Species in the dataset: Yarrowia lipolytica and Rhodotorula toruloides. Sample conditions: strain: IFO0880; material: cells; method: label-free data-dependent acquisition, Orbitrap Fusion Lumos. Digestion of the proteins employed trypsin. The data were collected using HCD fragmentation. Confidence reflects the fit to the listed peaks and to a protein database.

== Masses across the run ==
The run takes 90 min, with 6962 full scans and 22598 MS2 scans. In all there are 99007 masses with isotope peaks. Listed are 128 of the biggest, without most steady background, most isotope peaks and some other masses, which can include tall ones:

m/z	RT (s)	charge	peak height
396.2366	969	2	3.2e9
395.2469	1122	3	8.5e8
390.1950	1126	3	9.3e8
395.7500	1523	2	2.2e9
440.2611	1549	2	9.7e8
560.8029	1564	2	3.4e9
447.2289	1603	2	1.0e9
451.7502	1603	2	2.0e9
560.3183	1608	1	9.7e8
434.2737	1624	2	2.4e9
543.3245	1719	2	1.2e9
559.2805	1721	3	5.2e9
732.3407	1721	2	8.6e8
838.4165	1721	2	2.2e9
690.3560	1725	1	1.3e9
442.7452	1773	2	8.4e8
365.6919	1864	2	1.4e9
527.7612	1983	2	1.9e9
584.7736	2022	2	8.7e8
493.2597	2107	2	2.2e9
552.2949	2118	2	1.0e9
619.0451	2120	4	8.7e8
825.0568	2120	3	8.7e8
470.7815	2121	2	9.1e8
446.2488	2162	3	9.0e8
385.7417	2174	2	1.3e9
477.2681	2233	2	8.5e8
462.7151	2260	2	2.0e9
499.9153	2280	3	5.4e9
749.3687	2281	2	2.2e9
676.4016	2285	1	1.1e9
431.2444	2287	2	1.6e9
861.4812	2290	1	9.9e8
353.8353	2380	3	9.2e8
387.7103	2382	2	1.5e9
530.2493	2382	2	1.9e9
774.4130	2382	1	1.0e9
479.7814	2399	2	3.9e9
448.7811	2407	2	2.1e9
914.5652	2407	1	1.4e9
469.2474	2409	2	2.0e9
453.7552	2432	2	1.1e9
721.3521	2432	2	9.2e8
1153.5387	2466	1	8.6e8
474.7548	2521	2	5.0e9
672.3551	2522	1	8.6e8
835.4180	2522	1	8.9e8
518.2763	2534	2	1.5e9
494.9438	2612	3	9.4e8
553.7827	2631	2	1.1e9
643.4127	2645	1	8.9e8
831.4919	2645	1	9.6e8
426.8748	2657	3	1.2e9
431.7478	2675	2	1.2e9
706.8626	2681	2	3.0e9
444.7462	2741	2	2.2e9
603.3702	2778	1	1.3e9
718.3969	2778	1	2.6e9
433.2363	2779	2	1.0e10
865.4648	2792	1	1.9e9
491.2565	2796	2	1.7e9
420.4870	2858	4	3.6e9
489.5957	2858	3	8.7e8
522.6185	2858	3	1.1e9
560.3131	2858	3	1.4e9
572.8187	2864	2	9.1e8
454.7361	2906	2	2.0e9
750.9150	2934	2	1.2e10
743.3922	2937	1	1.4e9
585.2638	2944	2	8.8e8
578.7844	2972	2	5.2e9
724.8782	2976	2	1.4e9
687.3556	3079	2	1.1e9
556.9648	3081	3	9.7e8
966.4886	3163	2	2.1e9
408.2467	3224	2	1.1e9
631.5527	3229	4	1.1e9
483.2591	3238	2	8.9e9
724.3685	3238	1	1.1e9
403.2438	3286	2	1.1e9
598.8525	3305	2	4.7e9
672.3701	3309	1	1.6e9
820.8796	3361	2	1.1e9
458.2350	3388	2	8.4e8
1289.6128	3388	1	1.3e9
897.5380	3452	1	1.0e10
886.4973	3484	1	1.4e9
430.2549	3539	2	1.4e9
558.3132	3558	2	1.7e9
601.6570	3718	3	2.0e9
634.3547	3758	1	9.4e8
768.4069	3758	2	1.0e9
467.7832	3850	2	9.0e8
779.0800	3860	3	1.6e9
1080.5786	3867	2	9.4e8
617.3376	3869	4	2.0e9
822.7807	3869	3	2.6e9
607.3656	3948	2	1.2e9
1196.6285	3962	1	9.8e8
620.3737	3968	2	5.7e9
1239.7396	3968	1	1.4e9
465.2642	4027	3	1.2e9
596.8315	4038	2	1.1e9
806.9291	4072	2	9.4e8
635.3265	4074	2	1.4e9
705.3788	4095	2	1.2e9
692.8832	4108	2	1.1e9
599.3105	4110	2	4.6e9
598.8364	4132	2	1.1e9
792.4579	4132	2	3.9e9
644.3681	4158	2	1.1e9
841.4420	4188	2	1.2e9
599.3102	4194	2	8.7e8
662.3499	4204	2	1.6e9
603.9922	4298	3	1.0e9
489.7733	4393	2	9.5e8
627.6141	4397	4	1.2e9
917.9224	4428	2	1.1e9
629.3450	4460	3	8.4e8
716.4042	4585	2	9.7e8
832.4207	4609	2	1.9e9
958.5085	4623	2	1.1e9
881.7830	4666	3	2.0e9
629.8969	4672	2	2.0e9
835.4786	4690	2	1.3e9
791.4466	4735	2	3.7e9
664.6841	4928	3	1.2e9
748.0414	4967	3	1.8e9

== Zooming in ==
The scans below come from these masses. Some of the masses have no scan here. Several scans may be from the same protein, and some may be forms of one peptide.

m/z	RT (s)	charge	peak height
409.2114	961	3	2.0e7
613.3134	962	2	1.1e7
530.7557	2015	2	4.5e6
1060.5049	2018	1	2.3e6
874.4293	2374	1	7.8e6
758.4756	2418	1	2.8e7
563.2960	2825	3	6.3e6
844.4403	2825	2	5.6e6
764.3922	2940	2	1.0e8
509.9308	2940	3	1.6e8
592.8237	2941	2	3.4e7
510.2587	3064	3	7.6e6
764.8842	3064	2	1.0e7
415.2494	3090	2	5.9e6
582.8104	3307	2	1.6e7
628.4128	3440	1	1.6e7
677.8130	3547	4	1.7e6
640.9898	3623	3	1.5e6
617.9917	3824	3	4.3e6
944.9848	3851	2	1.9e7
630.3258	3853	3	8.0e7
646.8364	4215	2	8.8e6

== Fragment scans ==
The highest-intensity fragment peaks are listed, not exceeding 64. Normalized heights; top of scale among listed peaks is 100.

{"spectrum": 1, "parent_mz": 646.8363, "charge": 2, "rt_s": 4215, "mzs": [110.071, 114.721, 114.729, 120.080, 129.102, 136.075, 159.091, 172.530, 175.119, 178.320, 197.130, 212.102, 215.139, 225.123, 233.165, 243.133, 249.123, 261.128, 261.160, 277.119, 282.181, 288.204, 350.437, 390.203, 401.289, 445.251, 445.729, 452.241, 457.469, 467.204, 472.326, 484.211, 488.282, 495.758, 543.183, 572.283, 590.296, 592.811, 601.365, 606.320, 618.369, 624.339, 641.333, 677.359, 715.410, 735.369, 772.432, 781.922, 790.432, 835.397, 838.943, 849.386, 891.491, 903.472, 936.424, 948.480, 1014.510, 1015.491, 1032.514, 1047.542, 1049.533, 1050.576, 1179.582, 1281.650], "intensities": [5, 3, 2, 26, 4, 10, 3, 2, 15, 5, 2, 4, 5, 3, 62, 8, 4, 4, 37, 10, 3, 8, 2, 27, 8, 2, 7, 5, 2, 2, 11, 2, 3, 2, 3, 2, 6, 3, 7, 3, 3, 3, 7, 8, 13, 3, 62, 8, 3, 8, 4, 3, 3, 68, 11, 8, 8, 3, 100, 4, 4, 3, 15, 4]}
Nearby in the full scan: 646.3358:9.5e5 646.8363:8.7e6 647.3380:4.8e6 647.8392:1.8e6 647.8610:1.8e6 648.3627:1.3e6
Peptide call: LFEMGNEALLR
ID confidence: 0.99
Other contenders: -
Annotated peaks: 120.080 is F immonium, 175.119 is y1, 233.165 is a2, 249.123 is internal-FE-CO, 261.160 is b2, 277.119 is internal-FE, 288.204 is y2, 390.203 is b3, 401.289 is y3, 452.241 is y8^2, 472.326 is y4, 590.296 is y10^2, 601.365 is y5, 715.410 is y6, 772.432 is y7, 903.472 is y8, 1014.510 is y9-H2O, 1015.491 is y9-NH3, 1032.514 is y9, 1179.582 is y10

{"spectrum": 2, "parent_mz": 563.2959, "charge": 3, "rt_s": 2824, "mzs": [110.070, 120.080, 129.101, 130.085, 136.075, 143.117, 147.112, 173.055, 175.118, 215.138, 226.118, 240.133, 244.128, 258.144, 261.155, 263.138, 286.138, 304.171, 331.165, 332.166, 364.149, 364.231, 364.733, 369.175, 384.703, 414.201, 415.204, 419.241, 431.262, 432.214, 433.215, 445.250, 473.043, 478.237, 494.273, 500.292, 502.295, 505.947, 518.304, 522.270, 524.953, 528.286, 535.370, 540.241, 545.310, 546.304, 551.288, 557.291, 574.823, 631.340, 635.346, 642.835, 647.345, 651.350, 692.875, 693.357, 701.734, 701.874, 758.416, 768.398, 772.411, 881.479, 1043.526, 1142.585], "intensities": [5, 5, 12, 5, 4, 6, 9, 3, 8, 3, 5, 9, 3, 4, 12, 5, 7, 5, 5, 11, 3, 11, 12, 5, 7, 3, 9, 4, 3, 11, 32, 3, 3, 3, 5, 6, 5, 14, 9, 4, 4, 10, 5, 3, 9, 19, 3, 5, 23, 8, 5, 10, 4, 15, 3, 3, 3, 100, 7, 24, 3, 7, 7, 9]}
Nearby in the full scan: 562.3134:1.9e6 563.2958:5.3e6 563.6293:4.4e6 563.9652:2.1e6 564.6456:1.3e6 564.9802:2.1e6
Peptide call: DGITH(+15.99)GPLIHEAAVNK
ID confidence: 0.90
Other contenders: -
Annotated peaks: 110.070 is H immonium, 129.101 is y1-H2O, 130.085 is y1-NH3, 147.112 is y1, 173.055 is b2, 215.138 is internal-IT, 244.128 is y2-NH3, 258.144 is a3, 261.155 is y2, 286.138 is b3, 364.231 is internal-LIH, 369.175 is b4-H2O, 384.703 is y7^2, 431.262 is y4, 502.295 is y5, 505.947 is y14^3, 524.953 is y15^3, 540.241 is b5, 546.304 is y10^2, 557.291 is precursor-H2O^3, 574.823 is y11^2, 631.340 is y6, 642.835 is y12-NH3^2, 651.350 is y12^2, 692.875 is y13-H2O^2, 693.357 is y13-NH3^2, 701.874 is y13^2, 758.416 is y14^2, 768.398 is y7, 881.479 is y8

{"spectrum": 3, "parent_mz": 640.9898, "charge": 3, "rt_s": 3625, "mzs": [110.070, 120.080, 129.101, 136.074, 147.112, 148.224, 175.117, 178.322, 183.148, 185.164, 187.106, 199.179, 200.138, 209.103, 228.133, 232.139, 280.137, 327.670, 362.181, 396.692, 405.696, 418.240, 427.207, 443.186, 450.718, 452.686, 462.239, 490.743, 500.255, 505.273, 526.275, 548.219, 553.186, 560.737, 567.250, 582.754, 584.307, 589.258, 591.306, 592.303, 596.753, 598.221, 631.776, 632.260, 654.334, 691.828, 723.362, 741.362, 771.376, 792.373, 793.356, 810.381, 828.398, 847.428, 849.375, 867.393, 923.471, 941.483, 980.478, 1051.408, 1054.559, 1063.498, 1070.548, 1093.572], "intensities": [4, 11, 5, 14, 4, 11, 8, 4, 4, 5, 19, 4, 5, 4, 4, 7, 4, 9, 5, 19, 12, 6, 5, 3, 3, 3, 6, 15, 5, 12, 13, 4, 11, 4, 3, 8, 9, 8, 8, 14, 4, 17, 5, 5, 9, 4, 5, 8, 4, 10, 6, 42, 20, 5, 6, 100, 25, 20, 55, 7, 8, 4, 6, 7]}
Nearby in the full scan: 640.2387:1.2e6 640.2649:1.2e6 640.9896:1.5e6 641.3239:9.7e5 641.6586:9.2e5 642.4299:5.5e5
Peptide call: AHAFVQSSIIGW(+31.99)SSSVGR
ID confidence: 0.90
Other contenders: -
Annotated peaks: 110.070 is H immonium, 120.080 is F immonium, 175.117 is y1, 187.106 is internal-SV, 200.138 is internal-VQ-CO, 209.103 is b2, 228.133 is internal-VQ, 232.139 is y2, 280.137 is b3, 327.670 is b6^2, 362.181 is b7-H2O^2, 405.696 is y7^2, 418.240 is y4, 427.207 is b4, 462.239 is b9-H2O^2, 490.743 is y9^2, 505.273 is y5, 526.275 is b5, 592.303 is y6, 654.334 is b6, 723.362 is b7-H2O, 741.362 is b7, 793.356 is y7-NH3, 810.381 is y7, 828.398 is b8, 849.375 is y8-H2O, 867.393 is y8, 923.471 is b9-H2O, 941.483 is b9, 980.478 is y9, 1054.559 is b10, 1093.572 is y10

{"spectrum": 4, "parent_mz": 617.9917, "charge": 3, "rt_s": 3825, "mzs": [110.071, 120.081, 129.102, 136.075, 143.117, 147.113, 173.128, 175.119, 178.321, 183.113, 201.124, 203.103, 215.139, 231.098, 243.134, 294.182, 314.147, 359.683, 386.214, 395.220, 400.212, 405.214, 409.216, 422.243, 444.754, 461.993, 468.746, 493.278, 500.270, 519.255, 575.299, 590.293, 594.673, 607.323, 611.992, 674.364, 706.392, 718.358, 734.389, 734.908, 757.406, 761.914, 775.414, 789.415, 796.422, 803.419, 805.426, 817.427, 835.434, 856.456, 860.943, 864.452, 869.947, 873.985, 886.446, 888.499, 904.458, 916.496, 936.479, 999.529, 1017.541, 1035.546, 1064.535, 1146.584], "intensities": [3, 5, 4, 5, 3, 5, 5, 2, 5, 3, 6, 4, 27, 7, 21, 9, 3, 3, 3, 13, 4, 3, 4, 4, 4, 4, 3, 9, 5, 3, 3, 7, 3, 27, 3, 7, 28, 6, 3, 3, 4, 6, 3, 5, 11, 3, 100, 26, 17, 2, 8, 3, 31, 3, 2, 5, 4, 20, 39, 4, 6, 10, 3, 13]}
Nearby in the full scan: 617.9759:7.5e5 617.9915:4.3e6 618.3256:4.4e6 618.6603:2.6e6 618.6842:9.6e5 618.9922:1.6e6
Peptide call: LESMRTVVTEVNAQFK
ID confidence: 0.99
Other contenders: -
Annotated peaks: 120.081 is F immonium, 129.102 is y1-H2O, 147.113 is y1, 173.128 is internal-TV-CO, 183.113 is internal-TV-H2O, 201.124 is internal-TV, 203.103 is internal-TE-CO, 215.139 is a2, 231.098 is internal-TE, 243.134 is b2, 294.182 is y2, 314.147 is internal-NAQ, 359.683 is b6^2, 400.212 is b7-H2O^2, 405.214 is y3-NH3, 409.216 is b7^2, 422.243 is y3, 468.746 is y8^2, 493.278 is y4, 500.270 is b9-H2O^2, 590.293 is y5-NH3, 607.323 is y5, 611.992 is precursor-H2O^3, 706.392 is y6, 718.358 is b6, 761.914 is y13^2, 796.422 is y14-H2O^2, 805.426 is y14^2, 817.427 is b7, 835.434 is y7, 860.943 is y15-H2O^2, 869.947 is y15^2, 888.499 is a8, 916.496 is b8, 936.479 is y8, 999.529 is b9-H2O, 1017.541 is b9, 1035.546 is y9, 1146.584 is b10

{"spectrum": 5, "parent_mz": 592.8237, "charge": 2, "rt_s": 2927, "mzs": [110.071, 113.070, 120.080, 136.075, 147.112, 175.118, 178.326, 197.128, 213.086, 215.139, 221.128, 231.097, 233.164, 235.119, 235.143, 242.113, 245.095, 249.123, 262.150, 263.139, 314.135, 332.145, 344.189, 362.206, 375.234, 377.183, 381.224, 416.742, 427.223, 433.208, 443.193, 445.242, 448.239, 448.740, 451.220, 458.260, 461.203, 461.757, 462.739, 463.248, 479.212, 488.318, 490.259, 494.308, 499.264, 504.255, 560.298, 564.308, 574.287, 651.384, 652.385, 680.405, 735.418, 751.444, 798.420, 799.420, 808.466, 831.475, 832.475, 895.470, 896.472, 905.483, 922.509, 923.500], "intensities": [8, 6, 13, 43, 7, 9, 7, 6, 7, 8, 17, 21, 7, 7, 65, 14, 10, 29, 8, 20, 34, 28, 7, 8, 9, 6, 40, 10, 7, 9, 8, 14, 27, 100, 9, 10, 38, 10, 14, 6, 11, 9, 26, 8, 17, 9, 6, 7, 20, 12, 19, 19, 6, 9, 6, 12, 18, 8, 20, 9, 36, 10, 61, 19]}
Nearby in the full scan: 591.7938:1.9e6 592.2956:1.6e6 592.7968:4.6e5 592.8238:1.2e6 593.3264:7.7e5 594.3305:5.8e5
Peptide call: YVNGASVLPHK
ID confidence: 0.99
Other contenders: -
Annotated peaks: 110.071 is H immonium, 136.075 is Y immonium, 147.112 is y1, 235.143 is a2, 263.139 is b2, 377.183 is b3, 381.224 is y3, 461.757 is y9^2, 494.308 is y4, 680.405 is y6, 751.444 is y7, 808.466 is y8, 905.483 is y9-NH3, 922.509 is y9

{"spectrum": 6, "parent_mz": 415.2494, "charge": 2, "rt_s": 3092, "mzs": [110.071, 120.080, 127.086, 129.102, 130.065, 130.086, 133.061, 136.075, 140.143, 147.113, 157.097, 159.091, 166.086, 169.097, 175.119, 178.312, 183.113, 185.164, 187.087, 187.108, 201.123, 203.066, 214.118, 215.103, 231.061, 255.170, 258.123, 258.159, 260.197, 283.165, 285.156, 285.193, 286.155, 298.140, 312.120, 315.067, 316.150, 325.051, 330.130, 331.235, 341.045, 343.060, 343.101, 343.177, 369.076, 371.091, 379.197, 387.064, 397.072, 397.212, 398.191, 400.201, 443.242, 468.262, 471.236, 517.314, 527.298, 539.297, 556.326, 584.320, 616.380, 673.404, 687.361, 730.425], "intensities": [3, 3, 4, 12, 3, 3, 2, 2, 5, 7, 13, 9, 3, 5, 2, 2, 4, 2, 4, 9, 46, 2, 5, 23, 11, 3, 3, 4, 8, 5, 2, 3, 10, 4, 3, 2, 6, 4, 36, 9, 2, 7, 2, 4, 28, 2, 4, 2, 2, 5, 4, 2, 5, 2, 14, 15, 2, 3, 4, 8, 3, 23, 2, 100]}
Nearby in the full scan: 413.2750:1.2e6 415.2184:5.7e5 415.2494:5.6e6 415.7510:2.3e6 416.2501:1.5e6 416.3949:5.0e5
Peptide call: VGGVWALK
ID confidence: 0.99
Other contenders: -
Annotated peaks: 129.102 is a2, 130.086 is y1-NH3, 147.113 is y1, 157.097 is b2, 159.091 is W immonium, 214.118 is b3, 260.197 is y2, 331.235 is y3, 343.177 is internal-GVW, 400.201 is internal-GGVW, 517.314 is y4, 616.380 is y5, 673.404 is y6, 730.425 is y7

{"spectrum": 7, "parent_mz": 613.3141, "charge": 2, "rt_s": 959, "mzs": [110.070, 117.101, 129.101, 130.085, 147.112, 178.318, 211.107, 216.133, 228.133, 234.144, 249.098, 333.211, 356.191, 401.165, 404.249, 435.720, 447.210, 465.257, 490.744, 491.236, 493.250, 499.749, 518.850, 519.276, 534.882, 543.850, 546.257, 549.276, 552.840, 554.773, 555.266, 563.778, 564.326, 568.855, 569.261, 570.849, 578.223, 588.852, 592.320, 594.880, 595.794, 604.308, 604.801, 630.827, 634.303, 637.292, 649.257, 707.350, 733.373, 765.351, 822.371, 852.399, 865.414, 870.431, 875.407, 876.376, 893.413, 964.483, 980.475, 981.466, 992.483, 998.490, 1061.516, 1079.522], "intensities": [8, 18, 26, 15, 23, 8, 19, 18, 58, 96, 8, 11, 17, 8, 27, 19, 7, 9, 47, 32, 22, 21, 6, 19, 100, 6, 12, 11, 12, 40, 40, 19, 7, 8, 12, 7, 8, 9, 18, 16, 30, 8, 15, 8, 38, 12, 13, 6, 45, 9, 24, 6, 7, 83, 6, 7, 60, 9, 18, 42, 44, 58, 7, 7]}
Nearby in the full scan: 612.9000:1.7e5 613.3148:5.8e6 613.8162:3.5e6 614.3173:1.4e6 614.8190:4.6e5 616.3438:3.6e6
Peptide call: VQQHVDDAVSK
ID confidence: 0.99
Other contenders: -
Annotated peaks: 110.070 is H immonium, 129.101 is y1-H2O, 130.085 is y1-NH3, 147.112 is y1, 211.107 is b2-NH3, 216.133 is y2-H2O, 228.133 is b2, 234.144 is y2, 333.211 is y3, 356.191 is b3, 401.165 is internal-VDDA, 404.249 is y4, 435.720 is y8^2, 447.210 is b8^2, 465.257 is a4, 490.744 is y9-H2O^2, 491.236 is y9-NH3^2, 493.250 is b4, 499.749 is y9^2, 519.276 is y5, 554.773 is y10-H2O^2, 555.266 is y10-NH3^2, 563.778 is y10^2, 564.326 is a5, 592.320 is b5, 604.308 is precursor-H2O^2, 604.801 is precursor-NH3^2, 634.303 is y6, 707.350 is b6, 733.373 is y7, 822.371 is b7, 865.414 is a8, 870.431 is y8, 875.407 is b8-H2O, 876.376 is b8-NH3, 893.413 is b8, 964.483 is a9, 980.475 is y9-H2O, 981.466 is y9-NH3, 992.483 is b9, 998.490 is y9, 1079.522 is b10

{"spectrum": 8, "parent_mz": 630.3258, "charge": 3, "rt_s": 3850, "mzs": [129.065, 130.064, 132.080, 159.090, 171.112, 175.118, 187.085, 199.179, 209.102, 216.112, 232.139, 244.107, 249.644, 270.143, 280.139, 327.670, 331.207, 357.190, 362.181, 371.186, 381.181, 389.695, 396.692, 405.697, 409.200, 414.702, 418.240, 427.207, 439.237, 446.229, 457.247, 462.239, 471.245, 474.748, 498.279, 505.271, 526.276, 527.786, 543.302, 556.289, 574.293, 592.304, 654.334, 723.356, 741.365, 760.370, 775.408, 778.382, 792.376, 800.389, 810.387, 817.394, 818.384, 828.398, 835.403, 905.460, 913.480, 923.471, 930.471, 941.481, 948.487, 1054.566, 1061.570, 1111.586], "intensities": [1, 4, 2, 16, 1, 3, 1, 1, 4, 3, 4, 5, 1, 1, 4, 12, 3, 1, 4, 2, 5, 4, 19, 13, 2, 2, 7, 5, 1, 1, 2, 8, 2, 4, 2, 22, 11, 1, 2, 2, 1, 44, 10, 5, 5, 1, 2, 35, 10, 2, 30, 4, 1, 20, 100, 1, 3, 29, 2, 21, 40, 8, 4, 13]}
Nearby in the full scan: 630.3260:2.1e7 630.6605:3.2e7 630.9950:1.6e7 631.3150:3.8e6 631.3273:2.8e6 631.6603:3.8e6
Compared with scan 3, the neutral mass is about 31.99 Da lighter. Recurring here: scan 3's b8, b9, b10, y1, y2, y4, y5 and y6. Shifted by that mass, divided by the ion's charge: that scan's y7 to 778.382, y7^2 to 389.695, y8 to 835.403, y9 to 948.487, y9^2 to 474.748.
Peptide call: AHAFVQSSIIGWSSSVGR
ID confidence: 0.98
Other contenders: -
Annotated peaks: 159.090 is W immonium, 171.112 is internal-IG, 175.118 is y1, 209.102 is b2, 216.112 is internal-GW-CO, 232.139 is y2, 244.107 is internal-GW, 280.139 is b3, 327.670 is b6^2, 331.207 is y3, 357.190 is internal-IGW, 362.181 is b7-H2O^2, 371.186 is b7^2, 381.181 is y7-NH3^2, 389.695 is y7^2, 405.697 is b8-H2O^2, 409.200 is b4-H2O, 414.702 is b8^2, 418.240 is y4, 427.207 is b4, 462.239 is b9-H2O^2, 471.245 is b9^2, 474.748 is y9^2, 498.279 is a5, 505.271 is y5, 526.276 is b5, 527.786 is b10^2, 574.293 is y6-H2O, 592.304 is y6, 654.334 is b6, 723.356 is b7-H2O, 741.365 is b7, 760.370 is y7-H2O, 778.382 is y7, 810.387 is b8-H2O, 817.394 is y8-H2O, 818.384 is y8-NH3, 828.398 is b8, 835.403 is y8, 923.471 is b9-H2O, 930.471 is y9-H2O, 941.481 is b9, 948.487 is y9, 1054.566 is b10, 1061.570 is y10, 1111.586 is b11

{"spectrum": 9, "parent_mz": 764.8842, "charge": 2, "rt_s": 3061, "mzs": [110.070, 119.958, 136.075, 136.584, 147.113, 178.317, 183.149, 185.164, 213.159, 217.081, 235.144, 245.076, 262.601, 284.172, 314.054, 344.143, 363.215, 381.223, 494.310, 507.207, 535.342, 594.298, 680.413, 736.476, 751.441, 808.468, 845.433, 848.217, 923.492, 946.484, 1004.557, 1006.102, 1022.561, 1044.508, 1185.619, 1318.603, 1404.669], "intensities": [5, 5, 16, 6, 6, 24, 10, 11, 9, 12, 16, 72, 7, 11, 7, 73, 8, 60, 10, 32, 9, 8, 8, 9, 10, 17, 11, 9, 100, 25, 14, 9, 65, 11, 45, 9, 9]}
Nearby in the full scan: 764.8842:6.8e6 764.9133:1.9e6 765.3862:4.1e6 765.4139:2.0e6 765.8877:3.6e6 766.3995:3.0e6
Against scan 5, the neutral mass is about 344.12 Da heavier. The peaks in common include scan 5's y1, y3, y4, y6, y7 and y8.
Peptide call: DEVYVN(+0.98)GASVLPHK
ID confidence: 0.99
Other contenders: -
Annotated peaks: 110.070 is H immonium, 136.075 is Y immonium, 147.113 is y1, 185.164 is internal-VL-CO, 213.159 is internal-VL, 217.081 is a2, 245.076 is b2, 284.172 is y2, 344.143 is b3, 363.215 is y3-H2O, 381.223 is y3, 494.310 is y4, 507.207 is b4, 680.413 is y6, 751.441 is y7, 808.468 is y8, 923.492 is y9, 1004.557 is y10-H2O, 1022.561 is y10, 1185.619 is y11

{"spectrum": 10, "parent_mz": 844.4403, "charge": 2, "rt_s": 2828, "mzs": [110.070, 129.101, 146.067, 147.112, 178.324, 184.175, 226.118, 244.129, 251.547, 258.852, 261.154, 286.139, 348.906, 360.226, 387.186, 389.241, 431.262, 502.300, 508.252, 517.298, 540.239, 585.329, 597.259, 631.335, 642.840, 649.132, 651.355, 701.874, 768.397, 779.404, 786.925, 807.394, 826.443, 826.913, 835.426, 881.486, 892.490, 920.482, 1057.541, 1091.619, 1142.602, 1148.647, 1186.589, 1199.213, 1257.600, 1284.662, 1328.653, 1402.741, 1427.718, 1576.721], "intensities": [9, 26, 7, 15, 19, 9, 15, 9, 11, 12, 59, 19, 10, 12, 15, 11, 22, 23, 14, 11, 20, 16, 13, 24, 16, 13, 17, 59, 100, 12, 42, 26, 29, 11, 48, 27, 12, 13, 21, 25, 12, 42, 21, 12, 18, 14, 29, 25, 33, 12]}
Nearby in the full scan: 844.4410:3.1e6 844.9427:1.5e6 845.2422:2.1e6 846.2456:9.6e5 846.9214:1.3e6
Same neutral mass as scan 2, in a different charge state and at about the same time. Recurring here: that scan's y2, y4, y5, y6, y7, y8, y12^2 and y13^2.
Peptide call: DGITH(+15.99)GPLIHEAAVNK
ID confidence: 0.90
Other contenders: -
Annotated peaks: 110.070 is H immonium, 129.101 is y1-H2O, 147.112 is y1, 244.129 is y2-NH3, 261.154 is y2, 286.139 is b3, 360.226 is y3, 387.186 is b4, 431.262 is y4, 502.300 is y5, 540.239 is b5, 597.259 is b6, 631.335 is y6, 642.840 is y12-NH3^2, 651.355 is y12^2, 701.874 is y13^2, 768.397 is y7, 779.404 is a8, 786.925 is y15^2, 807.394 is b8, 835.426 is precursor-H2O^2, 881.486 is y8, 892.490 is a9, 920.482 is b9, 1057.541 is b10, 1091.619 is y10, 1148.647 is y11, 1186.589 is b11, 1257.600 is b12, 1284.662 is y12-NH3, 1328.653 is b13, 1402.741 is y13, 1427.718 is b14

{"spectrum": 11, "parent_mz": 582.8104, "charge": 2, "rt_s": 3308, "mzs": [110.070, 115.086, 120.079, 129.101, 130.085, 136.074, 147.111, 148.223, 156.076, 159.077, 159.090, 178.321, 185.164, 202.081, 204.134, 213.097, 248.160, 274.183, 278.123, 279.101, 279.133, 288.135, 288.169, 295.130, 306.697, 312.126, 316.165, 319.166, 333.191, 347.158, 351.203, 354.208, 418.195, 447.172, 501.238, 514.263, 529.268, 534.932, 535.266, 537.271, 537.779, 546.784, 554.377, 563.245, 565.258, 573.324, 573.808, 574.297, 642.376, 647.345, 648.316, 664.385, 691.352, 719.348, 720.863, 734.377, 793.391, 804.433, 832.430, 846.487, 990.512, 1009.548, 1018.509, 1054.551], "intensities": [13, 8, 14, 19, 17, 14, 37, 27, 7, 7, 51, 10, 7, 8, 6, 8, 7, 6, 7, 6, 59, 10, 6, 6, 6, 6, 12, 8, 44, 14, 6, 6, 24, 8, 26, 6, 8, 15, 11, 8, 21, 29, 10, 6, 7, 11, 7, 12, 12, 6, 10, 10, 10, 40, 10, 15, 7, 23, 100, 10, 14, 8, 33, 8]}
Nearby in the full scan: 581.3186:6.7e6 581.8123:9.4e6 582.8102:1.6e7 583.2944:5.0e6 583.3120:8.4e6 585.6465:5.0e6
Peptide call: RSAADFALWK
ID confidence: 0.99
Other contenders: -
Annotated peaks: 120.079 is F immonium, 129.101 is y1-H2O, 130.085 is y1-NH3, 147.111 is y1, 159.077 is internal-SA, 159.090 is W immonium, 316.165 is y2-NH3, 333.191 is y2, 501.238 is b5, 573.808 is precursor-H2O^2, 574.297 is precursor-NH3^2, 647.345 is y5-NH3, 648.316 is b6, 664.385 is y5, 691.352 is a7, 719.348 is b7, 804.433 is a8, 832.430 is b8, 990.512 is y9-H2O, 1018.509 is b9

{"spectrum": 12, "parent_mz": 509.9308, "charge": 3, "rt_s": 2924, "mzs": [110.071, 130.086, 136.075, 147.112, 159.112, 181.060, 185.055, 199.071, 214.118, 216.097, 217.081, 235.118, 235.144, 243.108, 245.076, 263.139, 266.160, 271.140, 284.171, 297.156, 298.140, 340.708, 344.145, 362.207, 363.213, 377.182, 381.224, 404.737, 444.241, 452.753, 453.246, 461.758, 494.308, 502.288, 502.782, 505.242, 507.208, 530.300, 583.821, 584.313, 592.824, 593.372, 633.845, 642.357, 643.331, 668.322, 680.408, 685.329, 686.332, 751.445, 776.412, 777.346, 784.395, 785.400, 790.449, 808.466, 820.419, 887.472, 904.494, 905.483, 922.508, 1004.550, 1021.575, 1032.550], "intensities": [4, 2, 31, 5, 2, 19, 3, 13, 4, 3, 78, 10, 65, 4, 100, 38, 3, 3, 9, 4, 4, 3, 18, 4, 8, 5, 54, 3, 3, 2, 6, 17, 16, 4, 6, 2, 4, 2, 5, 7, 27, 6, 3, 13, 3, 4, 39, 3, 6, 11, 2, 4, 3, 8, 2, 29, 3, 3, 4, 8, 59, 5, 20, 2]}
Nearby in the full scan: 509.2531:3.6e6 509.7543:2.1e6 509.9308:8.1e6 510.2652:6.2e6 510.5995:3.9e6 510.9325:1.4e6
Compared with scan 9, this peptide measures about 0.98 Da lighter. Recurring here: that scan's b4, y1, y2, y3, y4, y6, y7 and y8. Shifted by that mass: scan 9's y9 to 922.508, y10 to 1021.575.
Peptide call: DEVYVNGASVLPHK
ID confidence: 0.99
Other contenders: -
Annotated peaks: 110.071 is H immonium, 130.086 is y1-NH3, 136.075 is Y immonium, 147.112 is y1, 214.118 is internal-VN, 216.097 is internal-GAS, 217.081 is a2, 235.118 is internal-PH, 235.144 is internal-VY-CO, 243.108 is internal-NGA, 245.076 is b2, 263.139 is internal-VY, 266.160 is y2-H2O, 271.140 is internal-VNG, 284.171 is y2, 340.708 is y6^2, 344.145 is b3, 362.207 is internal-VYV, 363.213 is y3-H2O, 377.182 is internal-YVN, 381.224 is y3, 404.737 is y8^2, 452.753 is y9-H2O^2, 453.246 is y9-NH3^2, 461.758 is y9^2, 494.308 is y4, 502.288 is y10-H2O^2, 502.782 is y10-NH3^2, 507.208 is b4, 583.821 is y11-H2O^2, 584.313 is y11-NH3^2, 592.824 is y11^2, 593.372 is y5, 633.845 is y12-NH3^2, 642.357 is y12^2, 680.408 is y6, 751.445 is y7, 777.346 is b7, 790.449 is y8-H2O, 808.466 is y8, 904.494 is y9-H2O, 905.483 is y9-NH3, 922.508 is y9, 1004.550 is y10-NH3, 1021.575 is y10

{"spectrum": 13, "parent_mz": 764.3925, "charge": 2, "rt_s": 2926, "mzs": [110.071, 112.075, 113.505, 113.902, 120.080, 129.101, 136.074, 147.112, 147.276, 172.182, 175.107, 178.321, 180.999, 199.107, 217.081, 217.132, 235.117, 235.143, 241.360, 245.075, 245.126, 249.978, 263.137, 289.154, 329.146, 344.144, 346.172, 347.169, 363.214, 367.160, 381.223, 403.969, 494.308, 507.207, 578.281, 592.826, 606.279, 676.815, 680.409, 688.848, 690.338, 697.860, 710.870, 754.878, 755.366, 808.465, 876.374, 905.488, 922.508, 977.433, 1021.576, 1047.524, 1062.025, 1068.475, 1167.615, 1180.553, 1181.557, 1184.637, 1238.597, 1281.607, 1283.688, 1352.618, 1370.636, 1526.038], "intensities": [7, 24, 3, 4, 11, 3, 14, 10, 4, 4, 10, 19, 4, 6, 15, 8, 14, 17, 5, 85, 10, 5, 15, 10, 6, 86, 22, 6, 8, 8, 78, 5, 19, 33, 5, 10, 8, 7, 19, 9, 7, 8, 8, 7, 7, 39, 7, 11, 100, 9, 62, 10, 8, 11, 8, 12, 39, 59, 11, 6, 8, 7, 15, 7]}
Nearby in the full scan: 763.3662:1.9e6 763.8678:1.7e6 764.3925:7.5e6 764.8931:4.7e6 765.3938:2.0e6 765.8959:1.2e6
The same neutral mass as scan 12, at another charge and at about the same time. The peaks in common include that scan's y1, y3, y4, y6, y8, y9, y10 and y11^2.
Peptide call: DEVYVNGASVLPHK
ID confidence: 0.99
Other contenders: -
Annotated peaks: 110.071 is H immonium, 129.101 is y1-H2O, 136.074 is Y immonium, 147.112 is y1, 217.081 is a2, 235.117 is internal-PH, 235.143 is internal-VY-CO, 245.075 is b2, 263.137 is internal-VY, 344.144 is b3, 363.214 is y3-H2O, 381.223 is y3, 494.308 is y4, 507.207 is b4, 578.281 is a5, 592.826 is y11^2, 606.279 is b5, 680.409 is y6, 808.465 is y8, 905.488 is y9-NH3, 922.508 is y9, 1021.576 is y10, 1167.615 is y11-NH3, 1184.637 is y11

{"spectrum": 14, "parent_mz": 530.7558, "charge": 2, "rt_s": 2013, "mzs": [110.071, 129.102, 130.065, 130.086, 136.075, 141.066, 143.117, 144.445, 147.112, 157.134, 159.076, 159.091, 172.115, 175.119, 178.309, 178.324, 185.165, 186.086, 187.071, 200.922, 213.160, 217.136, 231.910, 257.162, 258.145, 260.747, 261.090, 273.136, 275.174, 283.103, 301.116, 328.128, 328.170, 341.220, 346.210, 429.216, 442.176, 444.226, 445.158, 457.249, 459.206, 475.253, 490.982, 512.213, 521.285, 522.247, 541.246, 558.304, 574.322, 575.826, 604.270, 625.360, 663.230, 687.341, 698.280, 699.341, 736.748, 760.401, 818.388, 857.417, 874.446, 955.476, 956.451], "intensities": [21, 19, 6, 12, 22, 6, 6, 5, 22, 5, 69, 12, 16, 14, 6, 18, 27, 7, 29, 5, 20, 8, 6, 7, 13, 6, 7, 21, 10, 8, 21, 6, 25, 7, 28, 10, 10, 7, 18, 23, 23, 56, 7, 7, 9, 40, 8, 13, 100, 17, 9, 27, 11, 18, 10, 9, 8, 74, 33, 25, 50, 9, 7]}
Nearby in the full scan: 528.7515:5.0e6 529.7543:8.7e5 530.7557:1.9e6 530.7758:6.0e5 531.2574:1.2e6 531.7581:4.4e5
Peptide call: DANWVEAQK
ID confidence: 0.99
Other contenders: -
Annotated peaks: 129.102 is y1-H2O, 130.086 is y1-NH3, 147.112 is y1, 159.076 is a2, 159.091 is W immonium, 187.071 is b2, 257.162 is y2-H2O, 258.145 is y2-NH3, 275.174 is y2, 283.103 is b3-H2O, 301.116 is b3, 346.210 is y3, 429.216 is y7-NH3^2, 475.253 is y4, 522.247 is precursor-NH3^2, 574.322 is y5, 698.280 is b6-NH3, 760.401 is y6, 857.417 is y7-NH3, 874.446 is y7

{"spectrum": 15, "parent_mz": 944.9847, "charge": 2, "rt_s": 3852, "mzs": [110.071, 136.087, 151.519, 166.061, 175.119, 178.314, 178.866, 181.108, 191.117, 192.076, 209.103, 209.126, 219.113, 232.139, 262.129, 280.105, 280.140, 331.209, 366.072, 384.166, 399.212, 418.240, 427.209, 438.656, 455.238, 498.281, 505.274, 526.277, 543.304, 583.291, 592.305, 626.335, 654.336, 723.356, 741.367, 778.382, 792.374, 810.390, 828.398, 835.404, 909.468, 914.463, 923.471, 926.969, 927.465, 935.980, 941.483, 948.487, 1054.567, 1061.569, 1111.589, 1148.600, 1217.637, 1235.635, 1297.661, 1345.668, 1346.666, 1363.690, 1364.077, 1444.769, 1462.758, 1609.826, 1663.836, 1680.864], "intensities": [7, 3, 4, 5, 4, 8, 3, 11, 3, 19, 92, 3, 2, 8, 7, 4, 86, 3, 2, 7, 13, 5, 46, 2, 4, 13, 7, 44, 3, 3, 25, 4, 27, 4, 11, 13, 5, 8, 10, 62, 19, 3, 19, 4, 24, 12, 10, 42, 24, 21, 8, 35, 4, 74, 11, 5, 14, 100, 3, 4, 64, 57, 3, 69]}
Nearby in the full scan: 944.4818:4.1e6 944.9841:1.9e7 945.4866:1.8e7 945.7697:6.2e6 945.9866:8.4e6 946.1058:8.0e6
Same neutral mass as scan 8, in a different charge state and at about the same time. Shared peaks include that scan's y3, y4, y5, y6, y7, y8, y9 and y10.
Peptide call: AHAFVQSSIIGWSSSVGR
ID confidence: 0.99
Other contenders: -
Annotated peaks: 110.071 is H immonium, 175.119 is y1, 181.108 is a2, 191.117 is internal-AF-CO, 209.103 is b2, 219.113 is internal-AF, 232.139 is y2, 262.129 is b3-H2O, 280.140 is b3, 331.209 is y3, 399.212 is a4, 418.240 is y4, 427.209 is b4, 455.238 is internal-HAFV, 498.281 is a5, 505.274 is y5, 526.277 is b5, 592.305 is y6, 654.336 is b6, 723.356 is b7-H2O, 741.367 is b7, 778.382 is y7, 810.390 is b8-H2O, 828.398 is b8, 835.404 is y8, 909.468 is y17^2, 923.471 is b9-H2O, 935.980 is precursor-H2O^2, 941.483 is b9, 948.487 is y9, 1054.567 is b10, 1061.569 is y10, 1111.589 is b11, 1148.600 is y11, 1217.637 is y12-H2O, 1235.635 is y12, 1297.661 is b12, 1345.668 is y13-H2O, 1346.666 is y13-NH3, 1363.690 is y13, 1462.758 is y14, 1609.826 is y15, 1663.836 is y16-NH3, 1680.864 is y16

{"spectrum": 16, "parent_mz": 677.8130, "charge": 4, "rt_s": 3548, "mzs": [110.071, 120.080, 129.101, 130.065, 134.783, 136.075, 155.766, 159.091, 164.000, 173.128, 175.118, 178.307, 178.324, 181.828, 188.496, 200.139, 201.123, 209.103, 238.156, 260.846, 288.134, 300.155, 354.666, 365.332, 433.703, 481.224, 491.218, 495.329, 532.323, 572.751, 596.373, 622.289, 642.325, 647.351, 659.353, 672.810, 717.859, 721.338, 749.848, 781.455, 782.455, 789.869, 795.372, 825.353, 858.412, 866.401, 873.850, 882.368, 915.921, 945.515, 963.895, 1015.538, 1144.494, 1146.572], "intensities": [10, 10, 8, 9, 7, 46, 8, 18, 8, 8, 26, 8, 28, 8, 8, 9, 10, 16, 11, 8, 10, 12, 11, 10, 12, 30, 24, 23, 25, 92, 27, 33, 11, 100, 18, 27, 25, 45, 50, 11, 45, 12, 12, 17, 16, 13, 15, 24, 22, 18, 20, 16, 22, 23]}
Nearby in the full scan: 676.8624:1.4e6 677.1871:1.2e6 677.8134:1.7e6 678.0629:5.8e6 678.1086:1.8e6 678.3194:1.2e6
Peptide call: KPGIVTWYNC(+47.98)GPTVYDASHMGHAR
ID confidence: 0.90
Other contenders: -
Annotated peaks: 110.071 is H immonium, 136.075 is Y immonium, 159.091 is W immonium, 173.128 is internal-VT-CO, 175.118 is y1, 201.123 is internal-VT, 209.103 is internal-HA, 288.134 is internal-TW, 354.666 is y6^2, 433.703 is y8^2, 481.224 is y13^3, 491.218 is y9^2, 495.329 is b5, 572.751 is y10^2, 596.373 is b6, 622.289 is y11^2, 672.810 is y12^2, 721.338 is y13^2, 749.848 is y14^2, 782.455 is b7, 795.372 is y7, 825.353 is y15^2, 866.401 is y8, 873.850 is y16-NH3^2, 882.368 is y16^2, 945.515 is b8, 963.895 is y17^2, 1144.494 is y10

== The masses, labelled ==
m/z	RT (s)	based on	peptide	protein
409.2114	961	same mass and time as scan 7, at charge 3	VQQHVDDAVSK	Succinate-semialdehyde dehydrogenase (A0A2T0AI08)
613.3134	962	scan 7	VQQHVDDAVSK	Succinate-semialdehyde dehydrogenase (A0A2T0AI08)
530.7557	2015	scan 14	DANWVEAQK	cysteine--tRNA ligase (A0A0K3CMW0)
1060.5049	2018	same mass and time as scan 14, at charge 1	DANWVEAQK	cysteine--tRNA ligase (A0A0K3CMW0)
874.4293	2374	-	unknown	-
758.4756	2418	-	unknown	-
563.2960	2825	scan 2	DGITH(+15.99)GPLIHEAAVNK	Succinate-semialdehyde dehydrogenase (A0A2T0AI08)
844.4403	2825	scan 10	DGITH(+15.99)GPLIHEAAVNK	Succinate-semialdehyde dehydrogenase (A0A2T0AI08)
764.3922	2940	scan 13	DEVYVNGASVLPHK	mannose-1-phosphate guanylyltransferase (A0A061AYE4)
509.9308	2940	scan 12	DEVYVNGASVLPHK	mannose-1-phosphate guanylyltransferase (A0A061AYE4)
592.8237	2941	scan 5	YVNGASVLPHK	mannose-1-phosphate guanylyltransferase (A0A061AYE4)
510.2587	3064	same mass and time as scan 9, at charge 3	DEVYVN(+0.98)GASVLPHK	mannose-1-phosphate guanylyltransferase (A0A061AYE4)
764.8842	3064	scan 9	DEVYVN(+0.98)GASVLPHK	mannose-1-phosphate guanylyltransferase (A0A061AYE4)
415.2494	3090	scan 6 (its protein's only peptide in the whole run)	VGGVWALK	Uridine kinase (A0A0K3C6A2) (rests on one peptide)
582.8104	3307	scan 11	RSAADFALWK	cysteine--tRNA ligase (A0A0K3CMW0)
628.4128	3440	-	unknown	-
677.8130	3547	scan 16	KPGIVTWYNC(+47.98)GPTVYDASHMGHAR	cysteine--tRNA ligase (A0A0K3CMW0)
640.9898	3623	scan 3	AHAFVQSSIIGW(+31.99)SSSVGR	mannose-1-phosphate guanylyltransferase (A0A061AYE4)
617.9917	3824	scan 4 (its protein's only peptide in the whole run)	LESMRTVVTEVNAQFK	ATPase GET3 (A0A0K3CFQ0) (rests on one peptide)
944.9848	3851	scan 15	AHAFVQSSIIGWSSSVGR	mannose-1-phosphate guanylyltransferase (A0A061AYE4)
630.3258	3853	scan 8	AHAFVQSSIIGWSSSVGR	mannose-1-phosphate guanylyltransferase (A0A061AYE4)
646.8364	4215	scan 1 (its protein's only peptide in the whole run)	LFEMGNEALLR	BY PROTMAP: gi|342319739|gb|EGU11686.1| Proteophosphoglycan ppg4 [Rhodotorula glutinis ATCC 204091] (A0A0K3CFB6) (rests on one peptide)

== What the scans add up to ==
- Scans 2, 7 and 10: 2 peptides of Succinate-semialdehyde dehydrogenase (AAT19DRAFT_8692, A0A2T0AI08). These scans cover residues 335-361 of its 493 residues.
- Scans 3, 5, 8, 9, 12, 13 and 15: 3 peptides of mannose-1-phosphate guanylyltransferase (FGENESH: predicted gene_6.417, A0A061AYE4). These scans cover residues 307-324 and 342-355 of its 368 residues.
- Scans 11, 14 and 16: 3 peptides of cysteine--tRNA ligase (FGENESH: predicted gene_11.147, A0A0K3CMW0). These scans cover residues 25-48, 154-162 and 336-345 of its 779 residues.